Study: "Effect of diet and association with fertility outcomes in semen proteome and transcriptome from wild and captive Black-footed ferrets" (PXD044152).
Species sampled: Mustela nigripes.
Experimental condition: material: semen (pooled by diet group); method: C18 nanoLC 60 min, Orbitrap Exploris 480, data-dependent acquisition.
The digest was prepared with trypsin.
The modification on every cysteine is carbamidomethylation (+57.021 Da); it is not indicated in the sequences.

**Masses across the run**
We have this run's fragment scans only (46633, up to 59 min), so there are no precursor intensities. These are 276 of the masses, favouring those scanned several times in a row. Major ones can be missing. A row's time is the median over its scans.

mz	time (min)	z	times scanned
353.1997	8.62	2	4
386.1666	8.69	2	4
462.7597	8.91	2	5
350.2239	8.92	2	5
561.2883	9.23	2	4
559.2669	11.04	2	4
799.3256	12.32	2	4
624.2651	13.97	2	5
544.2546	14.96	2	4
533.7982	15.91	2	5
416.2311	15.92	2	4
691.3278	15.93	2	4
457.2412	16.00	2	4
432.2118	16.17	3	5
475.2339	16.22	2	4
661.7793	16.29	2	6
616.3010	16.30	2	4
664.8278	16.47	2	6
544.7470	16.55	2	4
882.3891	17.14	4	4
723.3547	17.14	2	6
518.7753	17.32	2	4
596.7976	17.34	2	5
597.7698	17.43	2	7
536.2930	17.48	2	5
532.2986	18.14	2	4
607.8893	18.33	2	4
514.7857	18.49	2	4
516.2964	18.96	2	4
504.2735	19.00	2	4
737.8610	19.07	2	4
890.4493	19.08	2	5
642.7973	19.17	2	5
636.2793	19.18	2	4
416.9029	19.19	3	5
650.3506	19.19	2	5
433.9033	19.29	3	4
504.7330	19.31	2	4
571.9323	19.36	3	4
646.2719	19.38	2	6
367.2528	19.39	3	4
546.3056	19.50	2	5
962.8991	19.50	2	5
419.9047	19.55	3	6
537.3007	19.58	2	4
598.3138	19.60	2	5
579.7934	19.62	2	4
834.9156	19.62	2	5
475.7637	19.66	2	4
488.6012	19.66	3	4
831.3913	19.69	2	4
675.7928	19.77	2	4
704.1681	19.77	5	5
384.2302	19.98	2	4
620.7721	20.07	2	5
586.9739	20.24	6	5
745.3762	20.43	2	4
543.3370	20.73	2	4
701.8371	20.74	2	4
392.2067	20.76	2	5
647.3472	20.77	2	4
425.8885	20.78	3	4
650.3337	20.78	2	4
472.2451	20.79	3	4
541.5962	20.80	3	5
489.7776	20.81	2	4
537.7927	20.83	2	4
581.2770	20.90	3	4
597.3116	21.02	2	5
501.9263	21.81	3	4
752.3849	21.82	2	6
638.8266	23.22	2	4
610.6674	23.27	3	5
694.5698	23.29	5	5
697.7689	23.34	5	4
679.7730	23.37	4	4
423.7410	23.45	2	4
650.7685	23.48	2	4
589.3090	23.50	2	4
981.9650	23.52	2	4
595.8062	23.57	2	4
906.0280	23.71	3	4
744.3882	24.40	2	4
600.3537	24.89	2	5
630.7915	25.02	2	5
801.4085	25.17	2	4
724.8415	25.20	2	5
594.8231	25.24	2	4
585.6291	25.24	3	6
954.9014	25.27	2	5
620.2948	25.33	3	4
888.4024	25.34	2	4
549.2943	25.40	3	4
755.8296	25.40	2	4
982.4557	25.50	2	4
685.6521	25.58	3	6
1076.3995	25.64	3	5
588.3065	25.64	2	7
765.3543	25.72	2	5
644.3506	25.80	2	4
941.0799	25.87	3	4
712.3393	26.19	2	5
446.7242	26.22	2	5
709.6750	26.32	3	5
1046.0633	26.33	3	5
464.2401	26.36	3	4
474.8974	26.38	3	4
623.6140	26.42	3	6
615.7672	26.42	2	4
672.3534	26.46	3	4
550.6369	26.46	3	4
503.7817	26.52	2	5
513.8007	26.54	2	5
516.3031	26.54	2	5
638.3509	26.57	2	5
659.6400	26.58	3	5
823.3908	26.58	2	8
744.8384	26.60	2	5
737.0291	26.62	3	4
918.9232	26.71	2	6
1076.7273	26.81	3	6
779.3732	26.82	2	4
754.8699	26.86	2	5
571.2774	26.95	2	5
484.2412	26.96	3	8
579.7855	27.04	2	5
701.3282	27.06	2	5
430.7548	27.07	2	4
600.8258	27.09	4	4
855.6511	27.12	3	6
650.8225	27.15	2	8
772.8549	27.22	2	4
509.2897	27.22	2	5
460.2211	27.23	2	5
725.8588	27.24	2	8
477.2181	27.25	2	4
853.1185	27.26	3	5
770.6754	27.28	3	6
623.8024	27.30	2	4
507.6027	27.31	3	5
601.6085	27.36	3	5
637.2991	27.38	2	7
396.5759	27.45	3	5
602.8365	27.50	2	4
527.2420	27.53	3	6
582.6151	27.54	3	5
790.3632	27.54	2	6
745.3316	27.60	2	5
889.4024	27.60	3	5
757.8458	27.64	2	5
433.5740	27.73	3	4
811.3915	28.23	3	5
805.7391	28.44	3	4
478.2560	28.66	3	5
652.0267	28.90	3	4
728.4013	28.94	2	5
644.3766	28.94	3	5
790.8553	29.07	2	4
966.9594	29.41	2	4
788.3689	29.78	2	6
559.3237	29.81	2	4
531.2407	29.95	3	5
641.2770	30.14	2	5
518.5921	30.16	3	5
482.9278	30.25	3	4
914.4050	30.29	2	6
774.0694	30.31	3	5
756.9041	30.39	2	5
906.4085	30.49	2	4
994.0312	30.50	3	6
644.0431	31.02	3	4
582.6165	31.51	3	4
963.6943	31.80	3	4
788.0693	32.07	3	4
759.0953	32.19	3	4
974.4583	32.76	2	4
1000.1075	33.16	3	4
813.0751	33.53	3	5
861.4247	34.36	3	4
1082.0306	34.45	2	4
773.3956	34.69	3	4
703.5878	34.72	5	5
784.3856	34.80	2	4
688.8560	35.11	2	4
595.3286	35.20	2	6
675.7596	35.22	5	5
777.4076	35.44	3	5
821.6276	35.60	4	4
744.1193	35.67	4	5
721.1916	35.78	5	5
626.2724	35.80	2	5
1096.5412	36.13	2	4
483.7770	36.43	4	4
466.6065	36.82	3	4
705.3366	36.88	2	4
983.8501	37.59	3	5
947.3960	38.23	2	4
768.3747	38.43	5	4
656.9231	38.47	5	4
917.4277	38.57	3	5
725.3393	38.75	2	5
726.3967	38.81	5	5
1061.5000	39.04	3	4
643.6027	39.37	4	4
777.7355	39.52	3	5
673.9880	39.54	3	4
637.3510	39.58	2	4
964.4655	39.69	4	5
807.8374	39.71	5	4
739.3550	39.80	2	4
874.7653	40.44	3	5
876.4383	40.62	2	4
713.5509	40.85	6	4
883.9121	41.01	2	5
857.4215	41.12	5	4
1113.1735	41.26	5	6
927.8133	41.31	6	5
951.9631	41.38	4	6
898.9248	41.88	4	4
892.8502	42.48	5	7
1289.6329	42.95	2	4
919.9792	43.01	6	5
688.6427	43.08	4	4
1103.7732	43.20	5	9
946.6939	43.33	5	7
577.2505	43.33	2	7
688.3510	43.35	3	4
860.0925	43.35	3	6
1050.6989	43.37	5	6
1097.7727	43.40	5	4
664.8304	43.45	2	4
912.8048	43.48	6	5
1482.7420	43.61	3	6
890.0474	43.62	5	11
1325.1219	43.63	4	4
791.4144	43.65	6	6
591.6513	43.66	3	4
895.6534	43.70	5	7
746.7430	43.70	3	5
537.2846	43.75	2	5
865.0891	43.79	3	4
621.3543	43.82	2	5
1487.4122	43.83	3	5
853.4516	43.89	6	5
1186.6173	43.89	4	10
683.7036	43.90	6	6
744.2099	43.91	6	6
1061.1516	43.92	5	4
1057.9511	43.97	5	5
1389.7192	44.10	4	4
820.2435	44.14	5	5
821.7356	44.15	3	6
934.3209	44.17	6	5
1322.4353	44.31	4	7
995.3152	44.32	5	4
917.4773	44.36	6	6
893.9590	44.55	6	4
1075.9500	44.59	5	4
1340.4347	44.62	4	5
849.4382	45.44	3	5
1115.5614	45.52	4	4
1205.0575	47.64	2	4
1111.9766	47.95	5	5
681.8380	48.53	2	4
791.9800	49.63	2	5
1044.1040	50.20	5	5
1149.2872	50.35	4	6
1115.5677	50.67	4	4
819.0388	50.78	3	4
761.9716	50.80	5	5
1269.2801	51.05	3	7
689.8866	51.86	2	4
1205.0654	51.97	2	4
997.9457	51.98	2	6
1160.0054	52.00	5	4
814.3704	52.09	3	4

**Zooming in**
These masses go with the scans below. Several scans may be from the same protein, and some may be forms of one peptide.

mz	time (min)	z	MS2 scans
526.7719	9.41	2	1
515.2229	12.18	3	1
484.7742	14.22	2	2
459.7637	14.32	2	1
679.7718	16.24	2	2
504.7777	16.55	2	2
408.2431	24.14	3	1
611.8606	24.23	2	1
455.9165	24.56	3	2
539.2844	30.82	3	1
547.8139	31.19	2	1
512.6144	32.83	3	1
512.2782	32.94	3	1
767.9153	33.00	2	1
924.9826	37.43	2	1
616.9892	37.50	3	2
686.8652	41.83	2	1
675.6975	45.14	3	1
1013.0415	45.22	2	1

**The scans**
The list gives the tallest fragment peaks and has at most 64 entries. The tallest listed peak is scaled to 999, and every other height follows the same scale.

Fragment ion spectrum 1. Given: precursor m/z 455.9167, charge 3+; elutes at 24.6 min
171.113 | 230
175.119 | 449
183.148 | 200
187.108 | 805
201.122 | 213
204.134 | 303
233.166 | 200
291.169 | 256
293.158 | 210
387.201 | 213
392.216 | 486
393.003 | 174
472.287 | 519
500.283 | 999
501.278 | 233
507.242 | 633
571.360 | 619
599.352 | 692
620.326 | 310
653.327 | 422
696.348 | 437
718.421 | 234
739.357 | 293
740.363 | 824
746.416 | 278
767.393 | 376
Putative peptide: RETIVFLDTSGK, 99%
From: Lipase member I isoform X1 (LIPI, A0A8U0SJR8, Mustela putorius)
Identified fragments: 187.108 (y2-NH3); 204.134 (y2); 291.169 (y3); 387.201 (b3); 392.216 (y4); 472.287 (a4); 500.283 (b4); 507.242 (y5); 571.360 (a5); 599.352 (b5); 620.326 (y6); 718.421 (a6); 746.416 (b6); 767.393 (y7)

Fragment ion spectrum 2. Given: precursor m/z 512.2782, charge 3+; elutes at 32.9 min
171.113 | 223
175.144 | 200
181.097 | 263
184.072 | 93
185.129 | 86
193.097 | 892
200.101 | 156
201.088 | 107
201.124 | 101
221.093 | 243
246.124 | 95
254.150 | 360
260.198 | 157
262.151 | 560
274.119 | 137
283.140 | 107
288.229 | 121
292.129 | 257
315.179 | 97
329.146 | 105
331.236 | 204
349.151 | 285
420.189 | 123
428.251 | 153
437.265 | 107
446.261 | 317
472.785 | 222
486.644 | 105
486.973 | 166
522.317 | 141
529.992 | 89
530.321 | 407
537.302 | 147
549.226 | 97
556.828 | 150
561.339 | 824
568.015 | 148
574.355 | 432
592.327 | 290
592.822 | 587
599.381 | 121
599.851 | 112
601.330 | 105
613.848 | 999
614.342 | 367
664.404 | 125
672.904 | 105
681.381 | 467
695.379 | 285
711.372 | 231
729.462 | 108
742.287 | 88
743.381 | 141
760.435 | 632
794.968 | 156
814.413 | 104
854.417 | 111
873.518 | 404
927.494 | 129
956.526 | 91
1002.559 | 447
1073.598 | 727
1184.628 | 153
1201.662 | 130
Putative peptide: LGYQAELWKDALK, 99%
From: Lipase member I isoform X1 (LIPI, A0A8U0SJR8, Mustela putorius)
Identified fragments: 171.113 (b2); 260.198 (y2); 329.146 (int QAE); 331.236 (y3); 349.151 (int GYQ); 420.189 (int GYQA); 428.251 (y4-H2O); 437.265 (y7++); 446.261 (y4); 537.302 (y9++); 574.355 (y5); 592.327 (y10-H2O++); 592.822 (y10-NH3++); 601.330 (y10++); 711.372 (y12++); 760.435 (y6); 873.518 (y7); 1002.559 (y8); 1073.598 (y9); 1184.628 (y10-NH3); 1201.662 (y10)

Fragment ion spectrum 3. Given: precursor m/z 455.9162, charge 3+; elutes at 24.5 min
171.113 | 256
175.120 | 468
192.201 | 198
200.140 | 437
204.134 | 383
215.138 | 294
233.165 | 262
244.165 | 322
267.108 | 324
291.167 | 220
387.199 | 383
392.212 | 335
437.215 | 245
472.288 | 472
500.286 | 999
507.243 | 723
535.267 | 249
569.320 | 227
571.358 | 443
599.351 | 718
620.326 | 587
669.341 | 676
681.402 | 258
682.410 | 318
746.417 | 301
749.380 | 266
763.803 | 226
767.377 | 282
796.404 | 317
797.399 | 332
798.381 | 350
Same precursor as scan 1 and at about the same time. The peaks in common include scan 1's b4, b5, b6, y2, y3, y4, y5 and y6.
Putative peptide: RETIVFLDTSGK, 99%
From: Lipase member I isoform X1 (LIPI, A0A8U0SJR8, Mustela putorius)
Identified fragments: 204.134 (y2); 215.138 (int TI); 291.167 (y3); 387.199 (b3); 392.212 (y4); 472.288 (a4); 500.286 (b4); 507.243 (y5); 571.358 (a5); 599.351 (b5); 620.326 (y6); 746.417 (b6); 749.380 (y7-H2O)

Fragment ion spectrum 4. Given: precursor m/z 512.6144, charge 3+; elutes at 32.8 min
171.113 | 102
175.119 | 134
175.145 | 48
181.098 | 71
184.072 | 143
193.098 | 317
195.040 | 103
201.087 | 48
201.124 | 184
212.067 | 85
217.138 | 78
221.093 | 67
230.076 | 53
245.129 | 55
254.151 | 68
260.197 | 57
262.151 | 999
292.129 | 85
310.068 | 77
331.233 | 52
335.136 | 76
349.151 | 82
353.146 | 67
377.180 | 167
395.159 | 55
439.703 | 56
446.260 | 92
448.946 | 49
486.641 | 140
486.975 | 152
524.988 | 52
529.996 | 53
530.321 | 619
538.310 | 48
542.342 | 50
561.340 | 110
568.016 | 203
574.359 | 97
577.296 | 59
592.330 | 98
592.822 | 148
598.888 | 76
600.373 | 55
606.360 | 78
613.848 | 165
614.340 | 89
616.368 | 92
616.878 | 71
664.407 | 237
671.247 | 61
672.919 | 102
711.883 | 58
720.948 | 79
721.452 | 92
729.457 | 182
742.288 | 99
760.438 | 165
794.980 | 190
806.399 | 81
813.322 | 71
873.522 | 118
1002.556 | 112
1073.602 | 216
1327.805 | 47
Putative peptide: LGYQAELWKDALK isolated at M+1, 99%
From: Lipase member I isoform X1 (LIPI, A0A8U0SJR8, Mustela putorius)
Identified fragments: 171.113 (b2); 260.197 (y2); 331.233 (y3); 446.260 (y4); 574.359 (y5); 592.330 (y10-H2O++); 592.822 (y10-NH3++); 760.438 (y6); 873.522 (y7); 1002.556 (y8); 1073.602 (y9)

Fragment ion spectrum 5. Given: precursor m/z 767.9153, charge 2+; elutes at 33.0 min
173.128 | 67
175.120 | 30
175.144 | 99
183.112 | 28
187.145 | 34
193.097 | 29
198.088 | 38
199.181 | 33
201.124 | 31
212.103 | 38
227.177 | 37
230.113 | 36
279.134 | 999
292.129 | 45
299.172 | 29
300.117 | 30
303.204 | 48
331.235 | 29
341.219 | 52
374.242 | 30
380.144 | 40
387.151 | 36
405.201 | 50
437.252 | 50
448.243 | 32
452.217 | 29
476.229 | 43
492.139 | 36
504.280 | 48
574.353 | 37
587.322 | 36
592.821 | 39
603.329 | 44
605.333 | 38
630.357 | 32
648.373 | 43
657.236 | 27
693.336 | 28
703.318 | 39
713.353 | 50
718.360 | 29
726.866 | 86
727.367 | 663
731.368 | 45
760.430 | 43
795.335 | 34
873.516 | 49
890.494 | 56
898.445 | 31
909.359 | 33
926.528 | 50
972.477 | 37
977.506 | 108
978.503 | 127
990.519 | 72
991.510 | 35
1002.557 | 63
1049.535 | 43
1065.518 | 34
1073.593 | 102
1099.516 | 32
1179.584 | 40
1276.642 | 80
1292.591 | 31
Same neutral mass as scan 2, at another charge and at about the same time. The peaks in common include scan 2's y3, y5, y6, y7, y8 and y9.
Putative peptide: LGYQAELWKDALK, 90%
From: Lipase member I isoform X1 (LIPI, A0A8U0SJR8, Mustela putorius)
Identified fragments: 331.235 (y3); 574.353 (y5); 592.821 (y10-NH3++); 760.430 (y6); 873.516 (y7); 1002.557 (y8); 1073.593 (y9)

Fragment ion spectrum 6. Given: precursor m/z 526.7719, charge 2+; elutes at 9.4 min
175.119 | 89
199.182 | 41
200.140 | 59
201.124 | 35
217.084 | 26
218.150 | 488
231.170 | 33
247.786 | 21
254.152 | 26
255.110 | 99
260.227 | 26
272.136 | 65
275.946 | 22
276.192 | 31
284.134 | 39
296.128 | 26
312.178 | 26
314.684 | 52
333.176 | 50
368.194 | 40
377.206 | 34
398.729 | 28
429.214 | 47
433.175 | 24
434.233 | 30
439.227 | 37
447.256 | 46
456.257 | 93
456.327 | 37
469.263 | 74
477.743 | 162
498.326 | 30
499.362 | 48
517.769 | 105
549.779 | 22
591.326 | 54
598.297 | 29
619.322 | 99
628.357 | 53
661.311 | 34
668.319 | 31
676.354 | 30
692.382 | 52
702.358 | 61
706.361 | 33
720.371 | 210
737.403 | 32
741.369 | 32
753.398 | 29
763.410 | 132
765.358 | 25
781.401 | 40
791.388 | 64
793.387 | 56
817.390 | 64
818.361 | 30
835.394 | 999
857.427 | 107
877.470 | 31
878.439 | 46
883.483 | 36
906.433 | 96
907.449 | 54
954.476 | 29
Putative peptide: DRLAYTDAK, 99%
From: Lipase member I isoform X1 (LIPI, A0A8U0SJR8, Mustela putorius)
Identified fragments: 200.140 (y2-H2O); 201.124 (y2-NH3); 217.084 (int TD); 218.150 (y2); 255.110 (b2-NH3); 272.136 (b2); 333.176 (y3); 368.194 (b3-NH3); 434.233 (y4); 439.227 (b4-NH3); 456.257 (b4); 469.263 (y8++); 517.769 (p-H2O++); 591.326 (a5); 619.322 (b5); 668.319 (y6); 702.358 (b6-H2O); 720.371 (b6); 763.410 (y7-H2O); 781.401 (y7); 817.390 (b7-H2O); 818.361 (b7-NH3); 835.394 (b7); 878.439 (a8); 906.433 (b8)

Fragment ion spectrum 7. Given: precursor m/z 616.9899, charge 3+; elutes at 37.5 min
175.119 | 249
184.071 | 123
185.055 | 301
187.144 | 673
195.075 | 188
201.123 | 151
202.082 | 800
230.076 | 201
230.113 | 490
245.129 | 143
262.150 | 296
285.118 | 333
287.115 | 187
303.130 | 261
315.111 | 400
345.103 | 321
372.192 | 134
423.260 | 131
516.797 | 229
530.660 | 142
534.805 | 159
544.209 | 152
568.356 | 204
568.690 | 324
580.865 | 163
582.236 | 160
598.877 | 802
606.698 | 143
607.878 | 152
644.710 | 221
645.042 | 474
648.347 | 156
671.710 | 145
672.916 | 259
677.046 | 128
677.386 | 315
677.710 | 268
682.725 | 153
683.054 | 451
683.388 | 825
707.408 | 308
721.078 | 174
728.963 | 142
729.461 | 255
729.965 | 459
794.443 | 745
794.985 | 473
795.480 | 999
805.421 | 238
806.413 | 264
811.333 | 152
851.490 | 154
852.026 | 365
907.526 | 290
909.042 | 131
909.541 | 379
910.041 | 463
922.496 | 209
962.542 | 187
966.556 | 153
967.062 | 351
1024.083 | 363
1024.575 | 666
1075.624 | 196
Putative peptide: TQPGCPTSILSGVQYIK, 90%
From: Lipase member I isoform X1 (LIPI, A0A8U0SJR8, Mustela putorius)
Identified fragments: 230.113 (b2); 423.260 (y3); 544.209 (b5); 707.408 (y6); 794.443 (y7); 811.333 (b8-H2O); 907.526 (y8)

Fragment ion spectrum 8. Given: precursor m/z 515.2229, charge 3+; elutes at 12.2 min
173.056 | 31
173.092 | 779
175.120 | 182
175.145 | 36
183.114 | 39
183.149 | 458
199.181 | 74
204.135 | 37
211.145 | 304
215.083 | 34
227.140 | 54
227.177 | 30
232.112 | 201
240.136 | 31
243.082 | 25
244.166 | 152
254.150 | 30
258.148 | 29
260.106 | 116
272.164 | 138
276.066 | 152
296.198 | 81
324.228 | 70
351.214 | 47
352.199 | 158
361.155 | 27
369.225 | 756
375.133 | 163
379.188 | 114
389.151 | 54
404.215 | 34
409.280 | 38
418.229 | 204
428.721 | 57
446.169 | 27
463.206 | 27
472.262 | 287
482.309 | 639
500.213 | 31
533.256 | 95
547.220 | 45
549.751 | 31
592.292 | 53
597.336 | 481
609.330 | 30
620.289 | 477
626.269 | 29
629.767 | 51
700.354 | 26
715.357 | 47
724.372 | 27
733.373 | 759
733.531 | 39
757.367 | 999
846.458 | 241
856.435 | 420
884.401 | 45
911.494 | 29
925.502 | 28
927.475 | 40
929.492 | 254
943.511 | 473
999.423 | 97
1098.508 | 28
Putative peptide: DGLCVDCDYNKGK, 90%
From: Lipase member I isoform X1 (LIPI, A0A8U0SJR8, Mustela putorius)
Identified fragments: 173.056 (b2); 204.135 (y2); 258.148 (a3); 446.169 (b4); 500.213 (y8++); 549.751 (y9++); 609.330 (y5); 629.767 (y10++); 724.372 (y6); 884.401 (y7); 999.423 (y8); 1098.508 (y9)

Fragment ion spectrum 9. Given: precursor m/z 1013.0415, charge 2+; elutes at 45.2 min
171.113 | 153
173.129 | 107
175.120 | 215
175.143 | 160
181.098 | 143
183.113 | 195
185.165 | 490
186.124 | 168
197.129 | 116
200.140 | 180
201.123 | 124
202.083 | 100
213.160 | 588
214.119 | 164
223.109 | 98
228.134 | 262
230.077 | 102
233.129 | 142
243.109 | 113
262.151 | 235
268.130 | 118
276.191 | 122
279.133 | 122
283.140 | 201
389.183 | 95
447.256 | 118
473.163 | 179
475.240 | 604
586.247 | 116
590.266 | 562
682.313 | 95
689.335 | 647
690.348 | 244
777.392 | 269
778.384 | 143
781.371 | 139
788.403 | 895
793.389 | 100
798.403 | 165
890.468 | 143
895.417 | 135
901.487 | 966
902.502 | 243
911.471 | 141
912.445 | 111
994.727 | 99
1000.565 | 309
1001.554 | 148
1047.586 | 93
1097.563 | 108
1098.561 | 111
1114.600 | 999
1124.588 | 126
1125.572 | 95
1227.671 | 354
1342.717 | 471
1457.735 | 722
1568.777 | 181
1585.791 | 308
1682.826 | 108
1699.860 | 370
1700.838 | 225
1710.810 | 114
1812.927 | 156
Putative peptide: VLLNQDDINVIVVDWNR, 99%
From: Lipase member I isoform X1 (LIPI, A0A8U0SJR8, Mustela putorius)
Identified fragments: 175.120 (y1); 185.165 (a2); 186.124 (int NV-CO); 200.140 (int LN-CO); 213.160 (b2); 214.119 (int NV); 228.134 (int LN); 243.109 (int NQ); 473.163 (int NQDD); 475.240 (y3); 590.266 (y4); 689.335 (y5); 781.371 (b7-NH3); 788.403 (y6); 793.389 (y13++); 798.403 (b7); 901.487 (y7); 911.471 (b8); 1000.565 (y8); 1097.563 (y9-NH3); 1098.561 (y9-NH3 M+1); 1114.600 (y9); 1124.588 (b10); 1227.671 (y10); 1342.717 (y11); 1457.735 (y12); 1568.777 (y13-NH3); 1585.791 (y13); 1682.826 (y14-NH3); 1699.860 (y14); 1812.927 (y15)

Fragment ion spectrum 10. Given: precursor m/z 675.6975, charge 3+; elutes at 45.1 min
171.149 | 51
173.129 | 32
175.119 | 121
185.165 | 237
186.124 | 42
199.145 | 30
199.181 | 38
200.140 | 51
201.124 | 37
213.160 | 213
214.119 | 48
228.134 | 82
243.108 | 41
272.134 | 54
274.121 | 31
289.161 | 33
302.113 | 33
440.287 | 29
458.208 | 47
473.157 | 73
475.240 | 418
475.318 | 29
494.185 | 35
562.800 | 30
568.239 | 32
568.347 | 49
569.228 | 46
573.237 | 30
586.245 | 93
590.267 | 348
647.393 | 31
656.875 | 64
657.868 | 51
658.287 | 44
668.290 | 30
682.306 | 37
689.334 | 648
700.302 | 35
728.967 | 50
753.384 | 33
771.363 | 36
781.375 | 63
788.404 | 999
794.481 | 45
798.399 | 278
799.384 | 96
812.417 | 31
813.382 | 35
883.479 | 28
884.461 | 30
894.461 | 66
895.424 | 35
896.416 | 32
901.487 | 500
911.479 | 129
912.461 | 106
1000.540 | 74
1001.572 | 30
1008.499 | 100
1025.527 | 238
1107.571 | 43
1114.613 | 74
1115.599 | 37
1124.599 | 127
Same neutral mass as scan 9, in a different charge state and at about the same time. The peaks in common include that scan's b10, y1, y3, y4, y5, y6, y7 and y9.
Putative peptide: VLLNQDDINVIVVDWNR, 99%
From: Lipase member I isoform X1 (LIPI, A0A8U0SJR8, Mustela putorius)
Identified fragments: 171.149 (int VV-CO); 175.119 (y1); 185.165 (a2); 186.124 (int NV-CO); 199.145 (int VV); 200.140 (int LN-CO); 213.160 (b2); 214.119 (int NV); 228.134 (int LN); 243.108 (int NQ); 272.134 (y2-NH3); 289.161 (y2); 302.113 (int DW); 440.287 (b4); 458.208 (y3-NH3); 475.240 (y3); 568.347 (b5); 573.237 (y4-NH3); 590.267 (y4); 689.334 (y5); 781.375 (b7-NH3); 788.404 (y6); 798.399 (b7); 883.479 (y7-H2O); 884.461 (y7-NH3); 894.461 (b8-NH3); 901.487 (y7); 911.479 (b8); 1008.499 (b9-NH3); 1025.527 (b9); 1107.571 (b10-NH3); 1114.613 (y9); 1124.599 (b10)

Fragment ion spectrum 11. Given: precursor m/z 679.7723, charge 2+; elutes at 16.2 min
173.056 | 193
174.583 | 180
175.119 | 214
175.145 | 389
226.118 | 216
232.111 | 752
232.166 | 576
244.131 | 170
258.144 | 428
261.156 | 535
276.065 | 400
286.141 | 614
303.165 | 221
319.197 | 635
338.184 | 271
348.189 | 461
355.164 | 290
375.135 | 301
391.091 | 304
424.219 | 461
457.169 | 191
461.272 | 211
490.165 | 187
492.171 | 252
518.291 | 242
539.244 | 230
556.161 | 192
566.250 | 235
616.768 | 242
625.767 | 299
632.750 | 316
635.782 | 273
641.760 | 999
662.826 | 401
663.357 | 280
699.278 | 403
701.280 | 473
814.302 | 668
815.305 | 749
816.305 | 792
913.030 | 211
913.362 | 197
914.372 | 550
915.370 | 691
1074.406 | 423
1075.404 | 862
Against scan 8, the neutral mass is about 185.12 Da lighter. The peaks in common include that scan's b2. Shifted by that mass: scan 8's y5 to 424.219 (y3 here), y6 to 539.244 (y4 here), y7 to 699.278 (y5 here), y8 to 814.302 (y6 here).
Putative peptide: DGLCVDCDYNK, 99%
From: Lipase member I isoform X1 (LIPI, A0A8U0SJR8, Mustela putorius)
Identified fragments: 173.056 (b2); 244.131 (y2-NH3); 258.144 (a3); 261.156 (y2); 286.141 (b3); 375.135 (int CVD); 391.091 (int DCD); 424.219 (y3); 539.244 (y4); 699.278 (y5); 814.302 (y6); 913.362 (y7)

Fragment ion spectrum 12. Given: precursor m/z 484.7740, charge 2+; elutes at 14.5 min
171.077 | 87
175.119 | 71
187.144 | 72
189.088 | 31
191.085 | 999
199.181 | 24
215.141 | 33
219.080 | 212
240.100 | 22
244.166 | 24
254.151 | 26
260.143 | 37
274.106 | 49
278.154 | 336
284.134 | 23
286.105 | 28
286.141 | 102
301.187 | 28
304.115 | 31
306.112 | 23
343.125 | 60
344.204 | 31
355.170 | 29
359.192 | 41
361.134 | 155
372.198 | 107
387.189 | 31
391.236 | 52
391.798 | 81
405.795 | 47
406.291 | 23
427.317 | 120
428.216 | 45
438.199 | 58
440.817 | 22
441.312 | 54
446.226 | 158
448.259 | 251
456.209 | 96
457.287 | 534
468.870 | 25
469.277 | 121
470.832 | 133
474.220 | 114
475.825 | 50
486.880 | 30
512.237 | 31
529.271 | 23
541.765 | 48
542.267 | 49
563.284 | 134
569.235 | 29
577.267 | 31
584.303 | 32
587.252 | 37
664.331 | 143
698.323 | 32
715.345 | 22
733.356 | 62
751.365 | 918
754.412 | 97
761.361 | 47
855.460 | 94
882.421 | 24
Putative peptide: ITGLDPAGPK, 90%
From: Lipase member I isoform X1 (LIPI, A0A8U0SJR8, Mustela putorius)
Identified fragments: 187.144 (a2); 215.141 (b2); 244.166 (y2); 254.151 (b3-H2O); 301.187 (y3); 469.277 (y5); 584.303 (y6); 754.412 (y8); 855.460 (y9)
Apparently also in the isolation window: SMSTDGLMK (2+, m/z 485.22): 219.080 (b2); 278.154 (y2); 306.112 (b3); 391.236 (y3); 448.259 (y4); 563.284 (y5); 664.331 (y6); 751.365 (y7)

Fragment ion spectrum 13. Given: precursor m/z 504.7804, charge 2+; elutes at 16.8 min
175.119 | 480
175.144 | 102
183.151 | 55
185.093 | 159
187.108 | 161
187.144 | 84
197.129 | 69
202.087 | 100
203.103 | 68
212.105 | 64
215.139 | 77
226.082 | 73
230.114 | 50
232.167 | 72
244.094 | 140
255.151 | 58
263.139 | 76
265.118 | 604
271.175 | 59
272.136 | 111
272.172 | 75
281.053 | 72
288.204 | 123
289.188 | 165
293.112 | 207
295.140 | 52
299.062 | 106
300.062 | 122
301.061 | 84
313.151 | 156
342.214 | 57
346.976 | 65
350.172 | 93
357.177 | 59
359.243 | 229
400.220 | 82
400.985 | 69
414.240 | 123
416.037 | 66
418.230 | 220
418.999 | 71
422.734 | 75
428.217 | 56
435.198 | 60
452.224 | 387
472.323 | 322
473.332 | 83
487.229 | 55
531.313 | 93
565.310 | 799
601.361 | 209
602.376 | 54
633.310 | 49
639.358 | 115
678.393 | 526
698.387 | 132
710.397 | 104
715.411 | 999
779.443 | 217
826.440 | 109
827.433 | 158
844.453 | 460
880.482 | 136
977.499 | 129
Putative peptide: GATTLLYNR, 90%
From: Lipase member I isoform X1 (LIPI, A0A8U0SJR8, Mustela putorius)
Identified fragments: 175.119 (y1); 212.105 (b3-H2O); 230.114 (b3); 272.136 (y2-NH3); 313.151 (b4-H2O); 435.198 (y3-NH3); 452.224 (y3); 565.310 (y4); 678.393 (y5); 779.443 (y6); 880.482 (y7)

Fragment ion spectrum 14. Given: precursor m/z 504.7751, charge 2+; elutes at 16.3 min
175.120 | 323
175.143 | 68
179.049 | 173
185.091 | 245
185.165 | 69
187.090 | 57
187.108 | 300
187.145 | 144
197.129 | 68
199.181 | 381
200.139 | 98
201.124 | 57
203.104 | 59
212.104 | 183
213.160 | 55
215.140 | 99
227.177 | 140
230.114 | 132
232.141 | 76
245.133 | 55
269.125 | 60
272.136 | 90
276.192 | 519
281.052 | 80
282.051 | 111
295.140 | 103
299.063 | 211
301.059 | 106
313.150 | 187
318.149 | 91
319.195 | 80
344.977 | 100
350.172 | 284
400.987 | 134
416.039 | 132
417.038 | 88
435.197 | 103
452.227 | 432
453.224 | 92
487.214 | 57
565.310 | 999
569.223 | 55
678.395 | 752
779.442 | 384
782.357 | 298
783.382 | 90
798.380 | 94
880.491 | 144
The same precursor as scan 13 and at about the same time. Recurring here: that scan's b3, y1, y3, y4, y5, y6 and y7.
Putative peptide: GATTLLYNR, 99%
From: Lipase member I isoform X1 (LIPI, A0A8U0SJR8, Mustela putorius)
Identified fragments: 175.120 (y1); 185.091 (int TT-H2O); 187.145 (int TL-CO); 197.129 (int TL-H2O); 199.181 (int LL-CO); 203.104 (int TT); 212.104 (b3-H2O); 215.140 (int TL); 227.177 (int LL); 230.114 (b3); 272.136 (y2-NH3); 313.150 (b4-H2O); 435.197 (y3-NH3); 452.227 (y3); 565.310 (y4); 678.395 (y5); 779.442 (y6); 880.491 (y7)

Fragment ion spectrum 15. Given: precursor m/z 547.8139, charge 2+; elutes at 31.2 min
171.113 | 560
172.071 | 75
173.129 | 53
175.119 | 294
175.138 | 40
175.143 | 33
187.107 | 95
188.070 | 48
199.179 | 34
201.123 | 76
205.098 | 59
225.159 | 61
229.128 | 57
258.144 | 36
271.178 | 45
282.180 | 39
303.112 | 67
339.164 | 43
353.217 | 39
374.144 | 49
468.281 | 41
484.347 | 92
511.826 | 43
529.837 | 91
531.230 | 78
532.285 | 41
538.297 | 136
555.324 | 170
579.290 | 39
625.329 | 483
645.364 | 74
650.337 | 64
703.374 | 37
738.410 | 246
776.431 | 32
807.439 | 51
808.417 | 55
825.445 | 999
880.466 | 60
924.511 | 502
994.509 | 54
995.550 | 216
Putative peptide: VAVSLSSYIR, 99%
From: Lipase member I isoform X1 (LIPI, A0A8U0SJR8, Mustela putorius)
Identified fragments: 171.113 (b2); 173.129 (int SL-CO); 175.119 (y1); 187.107 (int VS); 201.123 (int SL); 258.144 (int AVS); 271.178 (y2-NH3); 538.297 (y4); 625.329 (y5); 738.410 (y6); 808.417 (y7-NH3); 825.445 (y7); 924.511 (y8); 995.550 (y9)

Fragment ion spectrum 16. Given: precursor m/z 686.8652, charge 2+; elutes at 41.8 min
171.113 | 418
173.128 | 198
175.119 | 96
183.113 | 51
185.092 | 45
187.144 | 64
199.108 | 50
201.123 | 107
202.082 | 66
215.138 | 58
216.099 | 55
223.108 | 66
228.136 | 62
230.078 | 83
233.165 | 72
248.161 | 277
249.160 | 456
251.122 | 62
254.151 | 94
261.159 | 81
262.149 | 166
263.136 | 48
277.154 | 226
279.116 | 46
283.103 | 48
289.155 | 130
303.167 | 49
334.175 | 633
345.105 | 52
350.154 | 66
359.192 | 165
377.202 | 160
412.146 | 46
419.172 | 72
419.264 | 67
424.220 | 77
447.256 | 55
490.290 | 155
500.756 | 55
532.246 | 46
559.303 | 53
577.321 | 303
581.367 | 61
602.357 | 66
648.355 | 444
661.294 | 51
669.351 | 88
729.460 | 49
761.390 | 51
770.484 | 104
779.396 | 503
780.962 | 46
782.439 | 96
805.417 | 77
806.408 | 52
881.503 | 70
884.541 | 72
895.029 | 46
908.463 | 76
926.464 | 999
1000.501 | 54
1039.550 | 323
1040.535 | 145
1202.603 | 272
Putative peptide: AVYLFMASLETK, 99%
From: Lipase member I isoform X1 (LIPI, A0A8U0SJR8, Mustela putorius)
Identified fragments: 171.113 (b2); 173.128 (int SL-CO); 183.113 (int SL-H2O); 201.123 (int SL); 233.165 (int LF-CO); 248.161 (y2); 249.160 (int YL-CO); 251.122 (int FM-CO); 261.159 (int LF); 277.154 (int YL); 279.116 (int FM); 334.175 (b3); 350.154 (int FMA); 359.192 (y3-H2O); 377.202 (y3); 419.264 (a4); 424.220 (int YLF); 447.256 (b4); 490.290 (y4); 559.303 (y5-H2O); 577.321 (y5); 648.355 (y6); 761.390 (y7-H2O); 779.396 (y7); 908.463 (y8-H2O); 926.464 (y8); 1039.550 (y9); 1202.603 (y10)

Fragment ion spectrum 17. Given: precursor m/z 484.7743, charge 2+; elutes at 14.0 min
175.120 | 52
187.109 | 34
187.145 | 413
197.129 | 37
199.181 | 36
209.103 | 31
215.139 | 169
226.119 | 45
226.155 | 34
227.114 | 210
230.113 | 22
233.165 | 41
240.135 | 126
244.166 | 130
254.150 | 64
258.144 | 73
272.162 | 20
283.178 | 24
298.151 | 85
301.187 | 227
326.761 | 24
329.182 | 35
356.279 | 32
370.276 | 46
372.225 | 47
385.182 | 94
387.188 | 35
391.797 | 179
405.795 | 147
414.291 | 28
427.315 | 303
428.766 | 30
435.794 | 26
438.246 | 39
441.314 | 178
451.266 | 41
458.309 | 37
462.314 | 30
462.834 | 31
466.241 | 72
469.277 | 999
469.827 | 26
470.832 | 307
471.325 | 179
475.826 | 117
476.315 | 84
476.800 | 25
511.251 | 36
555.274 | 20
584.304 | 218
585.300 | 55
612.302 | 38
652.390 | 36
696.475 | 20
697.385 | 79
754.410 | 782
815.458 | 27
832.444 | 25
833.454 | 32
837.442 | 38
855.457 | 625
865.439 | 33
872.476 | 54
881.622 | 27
The same precursor as scan 12 and at about the same time. Recurring here: that scan's b2, y2, y3, y5, y6, y8 and y9.
Putative peptide: ITGLDPAGPK, 99%
From: Lipase member I isoform X1 (LIPI, A0A8U0SJR8, Mustela putorius)
Identified fragments: 187.145 (a2); 197.129 (b2-H2O); 215.139 (b2); 226.119 (int PAG); 226.155 (y2-H2O); 244.166 (y2); 254.150 (b3-H2O); 272.162 (b3); 283.178 (y3-H2O); 301.187 (y3); 372.225 (y4); 387.188 (int TGLD); 469.277 (y5); 584.304 (y6); 697.385 (y7); 754.410 (y8); 837.442 (y9-H2O); 855.457 (y9)

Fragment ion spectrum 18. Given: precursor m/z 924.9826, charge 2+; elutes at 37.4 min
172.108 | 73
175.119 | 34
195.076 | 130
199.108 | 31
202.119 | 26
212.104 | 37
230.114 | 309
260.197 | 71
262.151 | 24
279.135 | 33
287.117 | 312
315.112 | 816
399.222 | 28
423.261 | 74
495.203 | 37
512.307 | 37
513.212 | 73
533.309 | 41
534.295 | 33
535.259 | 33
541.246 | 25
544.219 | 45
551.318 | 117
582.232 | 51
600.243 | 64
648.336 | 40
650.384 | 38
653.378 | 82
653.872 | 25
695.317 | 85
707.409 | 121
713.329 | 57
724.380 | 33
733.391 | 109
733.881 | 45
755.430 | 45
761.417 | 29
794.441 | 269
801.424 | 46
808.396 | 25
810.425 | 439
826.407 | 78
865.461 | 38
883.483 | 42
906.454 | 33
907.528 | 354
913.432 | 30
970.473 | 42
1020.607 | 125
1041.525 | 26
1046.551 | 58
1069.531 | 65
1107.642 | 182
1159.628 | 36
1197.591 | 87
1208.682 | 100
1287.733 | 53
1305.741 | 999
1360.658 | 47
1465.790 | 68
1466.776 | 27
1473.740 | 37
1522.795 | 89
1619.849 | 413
Same neutral mass as scan 7, at another charge and at about the same time. The peaks in common include that scan's b2, b5, y3, y6, y7 and y8.
Putative peptide: TQPGCPTSILSGVQYIK, 99%
From: Lipase member I isoform X1 (LIPI, A0A8U0SJR8, Mustela putorius)
Identified fragments: 199.108 (int PT); 202.119 (a2); 212.104 (b2-H2O); 230.114 (b2); 260.197 (y2); 315.112 (int PGC); 399.222 (int PTSI); 423.261 (y3); 512.307 (int PTSIL); 513.212 (int PGCPT); 533.309 (y4-H2O); 534.295 (y4-NH3); 544.219 (b5); 551.318 (y4); 600.243 (int PGCPTS); 650.384 (y5); 653.378 (y12++); 707.409 (y6); 724.380 (y13-H2O++); 733.391 (y13++); 794.441 (y7); 801.424 (y15-H2O++); 810.425 (y15++); 907.528 (y8); 1020.607 (y9); 1107.642 (y10); 1208.682 (y11); 1287.733 (y12-H2O); 1305.741 (y12); 1522.795 (y14); 1619.849 (y15)

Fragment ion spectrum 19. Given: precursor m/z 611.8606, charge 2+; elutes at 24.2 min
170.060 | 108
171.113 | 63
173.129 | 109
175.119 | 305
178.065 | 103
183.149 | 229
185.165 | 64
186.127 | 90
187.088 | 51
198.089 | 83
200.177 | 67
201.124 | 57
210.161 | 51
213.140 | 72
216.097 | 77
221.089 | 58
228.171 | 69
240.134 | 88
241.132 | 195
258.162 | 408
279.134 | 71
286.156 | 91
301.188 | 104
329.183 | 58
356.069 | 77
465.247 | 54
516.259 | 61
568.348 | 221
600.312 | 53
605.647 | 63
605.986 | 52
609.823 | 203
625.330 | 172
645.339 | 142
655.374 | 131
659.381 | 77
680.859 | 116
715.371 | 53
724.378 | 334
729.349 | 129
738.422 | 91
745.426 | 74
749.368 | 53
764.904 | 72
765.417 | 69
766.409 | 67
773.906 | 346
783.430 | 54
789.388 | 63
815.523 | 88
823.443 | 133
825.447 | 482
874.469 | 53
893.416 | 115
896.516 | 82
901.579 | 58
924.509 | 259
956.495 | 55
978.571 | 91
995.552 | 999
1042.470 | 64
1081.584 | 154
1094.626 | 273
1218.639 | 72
Against scan 15, this peptide measures about 128.09 Da heavier. Recurring here: that scan's y1, y5, y6, y7, y8 and y9.
Putative peptide: KVAVSLSSYIR, 99%
From: Lipase member I isoform X1 (LIPI, A0A8U0SJR8, Mustela putorius)
Identified fragments: 175.119 (y1); 200.177 (a2); 210.161 (b2-H2O); 228.171 (b2); 625.330 (y5); 738.422 (y6); 825.447 (y7); 924.509 (y8); 995.552 (y9); 1094.626 (y10)
Apparently also in the isolation window: ASGLLQSPPNLK (2+, m/z 612.85): 216.097 (b3); 329.183 (b4); 568.348 (y5); 655.374 (y6); 896.516 (y8)

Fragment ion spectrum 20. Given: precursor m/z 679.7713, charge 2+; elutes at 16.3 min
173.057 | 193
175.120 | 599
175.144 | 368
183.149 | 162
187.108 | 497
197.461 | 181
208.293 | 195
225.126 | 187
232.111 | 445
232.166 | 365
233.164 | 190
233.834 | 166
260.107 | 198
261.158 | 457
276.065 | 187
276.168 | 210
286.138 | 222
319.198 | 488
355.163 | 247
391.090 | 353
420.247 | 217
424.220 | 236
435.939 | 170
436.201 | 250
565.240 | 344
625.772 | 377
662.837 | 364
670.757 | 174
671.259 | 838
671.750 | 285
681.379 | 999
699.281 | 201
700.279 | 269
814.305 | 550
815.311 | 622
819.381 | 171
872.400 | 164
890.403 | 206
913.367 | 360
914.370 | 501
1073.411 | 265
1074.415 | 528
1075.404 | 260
Same precursor as scan 11 and at about the same time. Shared peaks include that scan's b2, b3, y2, y3, y5, y6 and y7.
Putative peptide: DGLCVDCDYNK, 99%
From: Lipase member I isoform X1 (LIPI, A0A8U0SJR8, Mustela putorius)
Identified fragments: 173.057 (b2); 261.158 (y2); 286.138 (b3); 391.090 (int DCD); 424.220 (y3); 670.757 (p-H2O++); 671.259 (p-NH3++); 699.281 (y5); 814.305 (y6); 913.367 (y7); 1073.411 (y8)

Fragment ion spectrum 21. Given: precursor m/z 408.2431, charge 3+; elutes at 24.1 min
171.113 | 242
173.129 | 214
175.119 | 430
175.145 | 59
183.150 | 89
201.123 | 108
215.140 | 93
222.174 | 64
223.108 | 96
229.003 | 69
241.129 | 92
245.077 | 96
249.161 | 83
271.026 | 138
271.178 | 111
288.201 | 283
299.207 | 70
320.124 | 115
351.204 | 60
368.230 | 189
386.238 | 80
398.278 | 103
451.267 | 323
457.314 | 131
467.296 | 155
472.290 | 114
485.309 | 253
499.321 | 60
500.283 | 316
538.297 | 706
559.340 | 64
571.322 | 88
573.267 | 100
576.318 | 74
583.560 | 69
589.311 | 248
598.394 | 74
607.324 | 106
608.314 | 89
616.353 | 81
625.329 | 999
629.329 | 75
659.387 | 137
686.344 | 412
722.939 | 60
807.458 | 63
Compared with scan 15, this peptide measures about 128.09 Da heavier. Recurring here: scan 15's y1, y4 and y5. Shifted by that mass: scan 15's b2 to 299.207 (b3 here).
Putative peptide: KVAVSLSSYIR, 99%
From: Lipase member I isoform X1 (LIPI, A0A8U0SJR8, Mustela putorius)
Identified fragments: 171.113 (int VA); 173.129 (int SL-CO); 175.119 (y1); 201.123 (int SL); 271.178 (y2-NH3); 288.201 (y2); 299.207 (b3); 398.278 (b4); 451.267 (y3); 457.314 (a5); 467.296 (b5-H2O); 485.309 (b5); 538.297 (y4); 598.394 (b6); 607.324 (y5-H2O); 625.329 (y5)

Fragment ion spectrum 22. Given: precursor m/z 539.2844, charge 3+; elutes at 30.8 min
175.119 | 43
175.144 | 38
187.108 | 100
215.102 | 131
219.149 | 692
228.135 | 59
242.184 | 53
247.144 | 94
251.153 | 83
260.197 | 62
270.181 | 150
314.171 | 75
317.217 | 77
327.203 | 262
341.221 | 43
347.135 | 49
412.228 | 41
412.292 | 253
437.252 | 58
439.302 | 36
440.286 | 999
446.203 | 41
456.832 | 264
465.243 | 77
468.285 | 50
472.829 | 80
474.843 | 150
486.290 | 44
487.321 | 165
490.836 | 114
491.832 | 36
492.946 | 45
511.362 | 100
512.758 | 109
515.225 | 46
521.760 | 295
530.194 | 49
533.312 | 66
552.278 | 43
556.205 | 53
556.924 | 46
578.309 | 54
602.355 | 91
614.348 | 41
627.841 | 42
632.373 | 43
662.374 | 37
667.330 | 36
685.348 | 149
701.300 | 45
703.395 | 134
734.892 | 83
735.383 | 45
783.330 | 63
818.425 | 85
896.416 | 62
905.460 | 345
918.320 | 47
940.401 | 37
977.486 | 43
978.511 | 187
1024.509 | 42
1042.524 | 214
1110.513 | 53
Putative peptide: FVDVIHSDTN(deam)GLGIK, 99%
From: Lipase member I isoform X1 (LIPI, A0A8U0SJR8, Mustela putorius)
Identified fragments: 219.149 (a2); 228.135 (int GLG); 242.184 (y2-H2O); 247.144 (b2); 260.197 (y2); 314.171 (int VDV); 317.217 (y3); 341.221 (int GLGI); 412.292 (y4-H2O); 437.252 (int VIHS); 465.243 (int DVIH); 487.321 (y5); 512.758 (y10-H2O++); 521.760 (y10++); 578.309 (y11++); 602.355 (y6); 627.841 (y12++); 685.348 (y13++); 703.395 (y7); 734.892 (y14++); 818.425 (y8); 905.460 (y9); 1024.509 (y10-H2O); 1042.524 (y10)

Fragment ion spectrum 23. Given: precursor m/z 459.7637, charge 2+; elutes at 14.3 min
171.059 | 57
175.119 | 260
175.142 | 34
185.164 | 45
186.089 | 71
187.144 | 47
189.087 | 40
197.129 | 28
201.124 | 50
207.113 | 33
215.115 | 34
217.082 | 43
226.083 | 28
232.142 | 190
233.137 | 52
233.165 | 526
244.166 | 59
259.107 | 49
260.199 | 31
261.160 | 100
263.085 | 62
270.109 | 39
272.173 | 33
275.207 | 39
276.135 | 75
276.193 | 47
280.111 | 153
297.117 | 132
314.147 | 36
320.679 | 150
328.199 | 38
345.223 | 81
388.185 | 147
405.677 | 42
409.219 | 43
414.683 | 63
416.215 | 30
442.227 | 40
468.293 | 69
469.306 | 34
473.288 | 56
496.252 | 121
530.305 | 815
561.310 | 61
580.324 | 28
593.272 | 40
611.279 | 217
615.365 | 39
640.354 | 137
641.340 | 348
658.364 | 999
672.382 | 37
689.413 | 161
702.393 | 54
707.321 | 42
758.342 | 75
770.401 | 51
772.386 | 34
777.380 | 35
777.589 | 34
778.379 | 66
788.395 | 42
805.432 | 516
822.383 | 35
Putative peptide: IFQGQLGR, 99%
From: Lipase member I isoform X1 (LIPI, A0A8U0SJR8, Mustela putorius)
Identified fragments: 175.119 (y1); 186.089 (int QG); 215.115 (y2-NH3); 232.142 (y2); 233.165 (a2); 261.160 (b2); 276.135 (int FQ); 314.147 (int QGQ); 328.199 (y3-NH3); 345.223 (y3); 473.288 (y4); 530.305 (y5); 641.340 (y6-NH3); 658.364 (y6); 805.432 (y7)

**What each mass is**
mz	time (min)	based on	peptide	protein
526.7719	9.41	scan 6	DRLAYTDAK	LIPI
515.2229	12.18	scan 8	DGLCVDCDYNKGK	LIPI
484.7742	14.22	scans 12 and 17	ITGLDPAGPK	LIPI
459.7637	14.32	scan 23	IFQGQLGR	LIPI
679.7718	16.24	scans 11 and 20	DGLCVDCDYNK	LIPI
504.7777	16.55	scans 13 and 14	GATTLLYNR	LIPI
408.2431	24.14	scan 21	KVAVSLSSYIR	LIPI
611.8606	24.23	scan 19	KVAVSLSSYIR	LIPI
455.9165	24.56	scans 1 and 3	RETIVFLDTSGK	LIPI
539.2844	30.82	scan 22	FVDVIHSDTN(deam)GLGIK	LIPI
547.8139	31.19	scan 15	VAVSLSSYIR	LIPI
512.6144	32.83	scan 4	LGYQAELWKDALK isolated at M+1	LIPI
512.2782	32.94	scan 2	LGYQAELWKDALK	LIPI
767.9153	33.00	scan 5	LGYQAELWKDALK	LIPI
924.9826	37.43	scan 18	TQPGCPTSILSGVQYIK	LIPI
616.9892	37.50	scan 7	TQPGCPTSILSGVQYIK	LIPI
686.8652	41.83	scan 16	AVYLFMASLETK	LIPI
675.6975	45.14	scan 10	VLLNQDDINVIVVDWNR	LIPI
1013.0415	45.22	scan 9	VLLNQDDINVIVVDWNR	LIPI

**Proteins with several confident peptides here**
- Scans 1, 2, 3, 4, 5, 6, 7, 8, 9, 10, 11, 12, 13, 14, 15, 16, 17, 18, 19, 20, 21, 22 and 23: 14 peptides of Lipase member I isoform X1 (LIPI, A0A8U0SJR8, Mustela putorius). These scans cover residues 59-84, 91-101, 131-148, 156-179, 194-210, 216-227, 243-255, 260-272 and 275-286 of its 415 residues.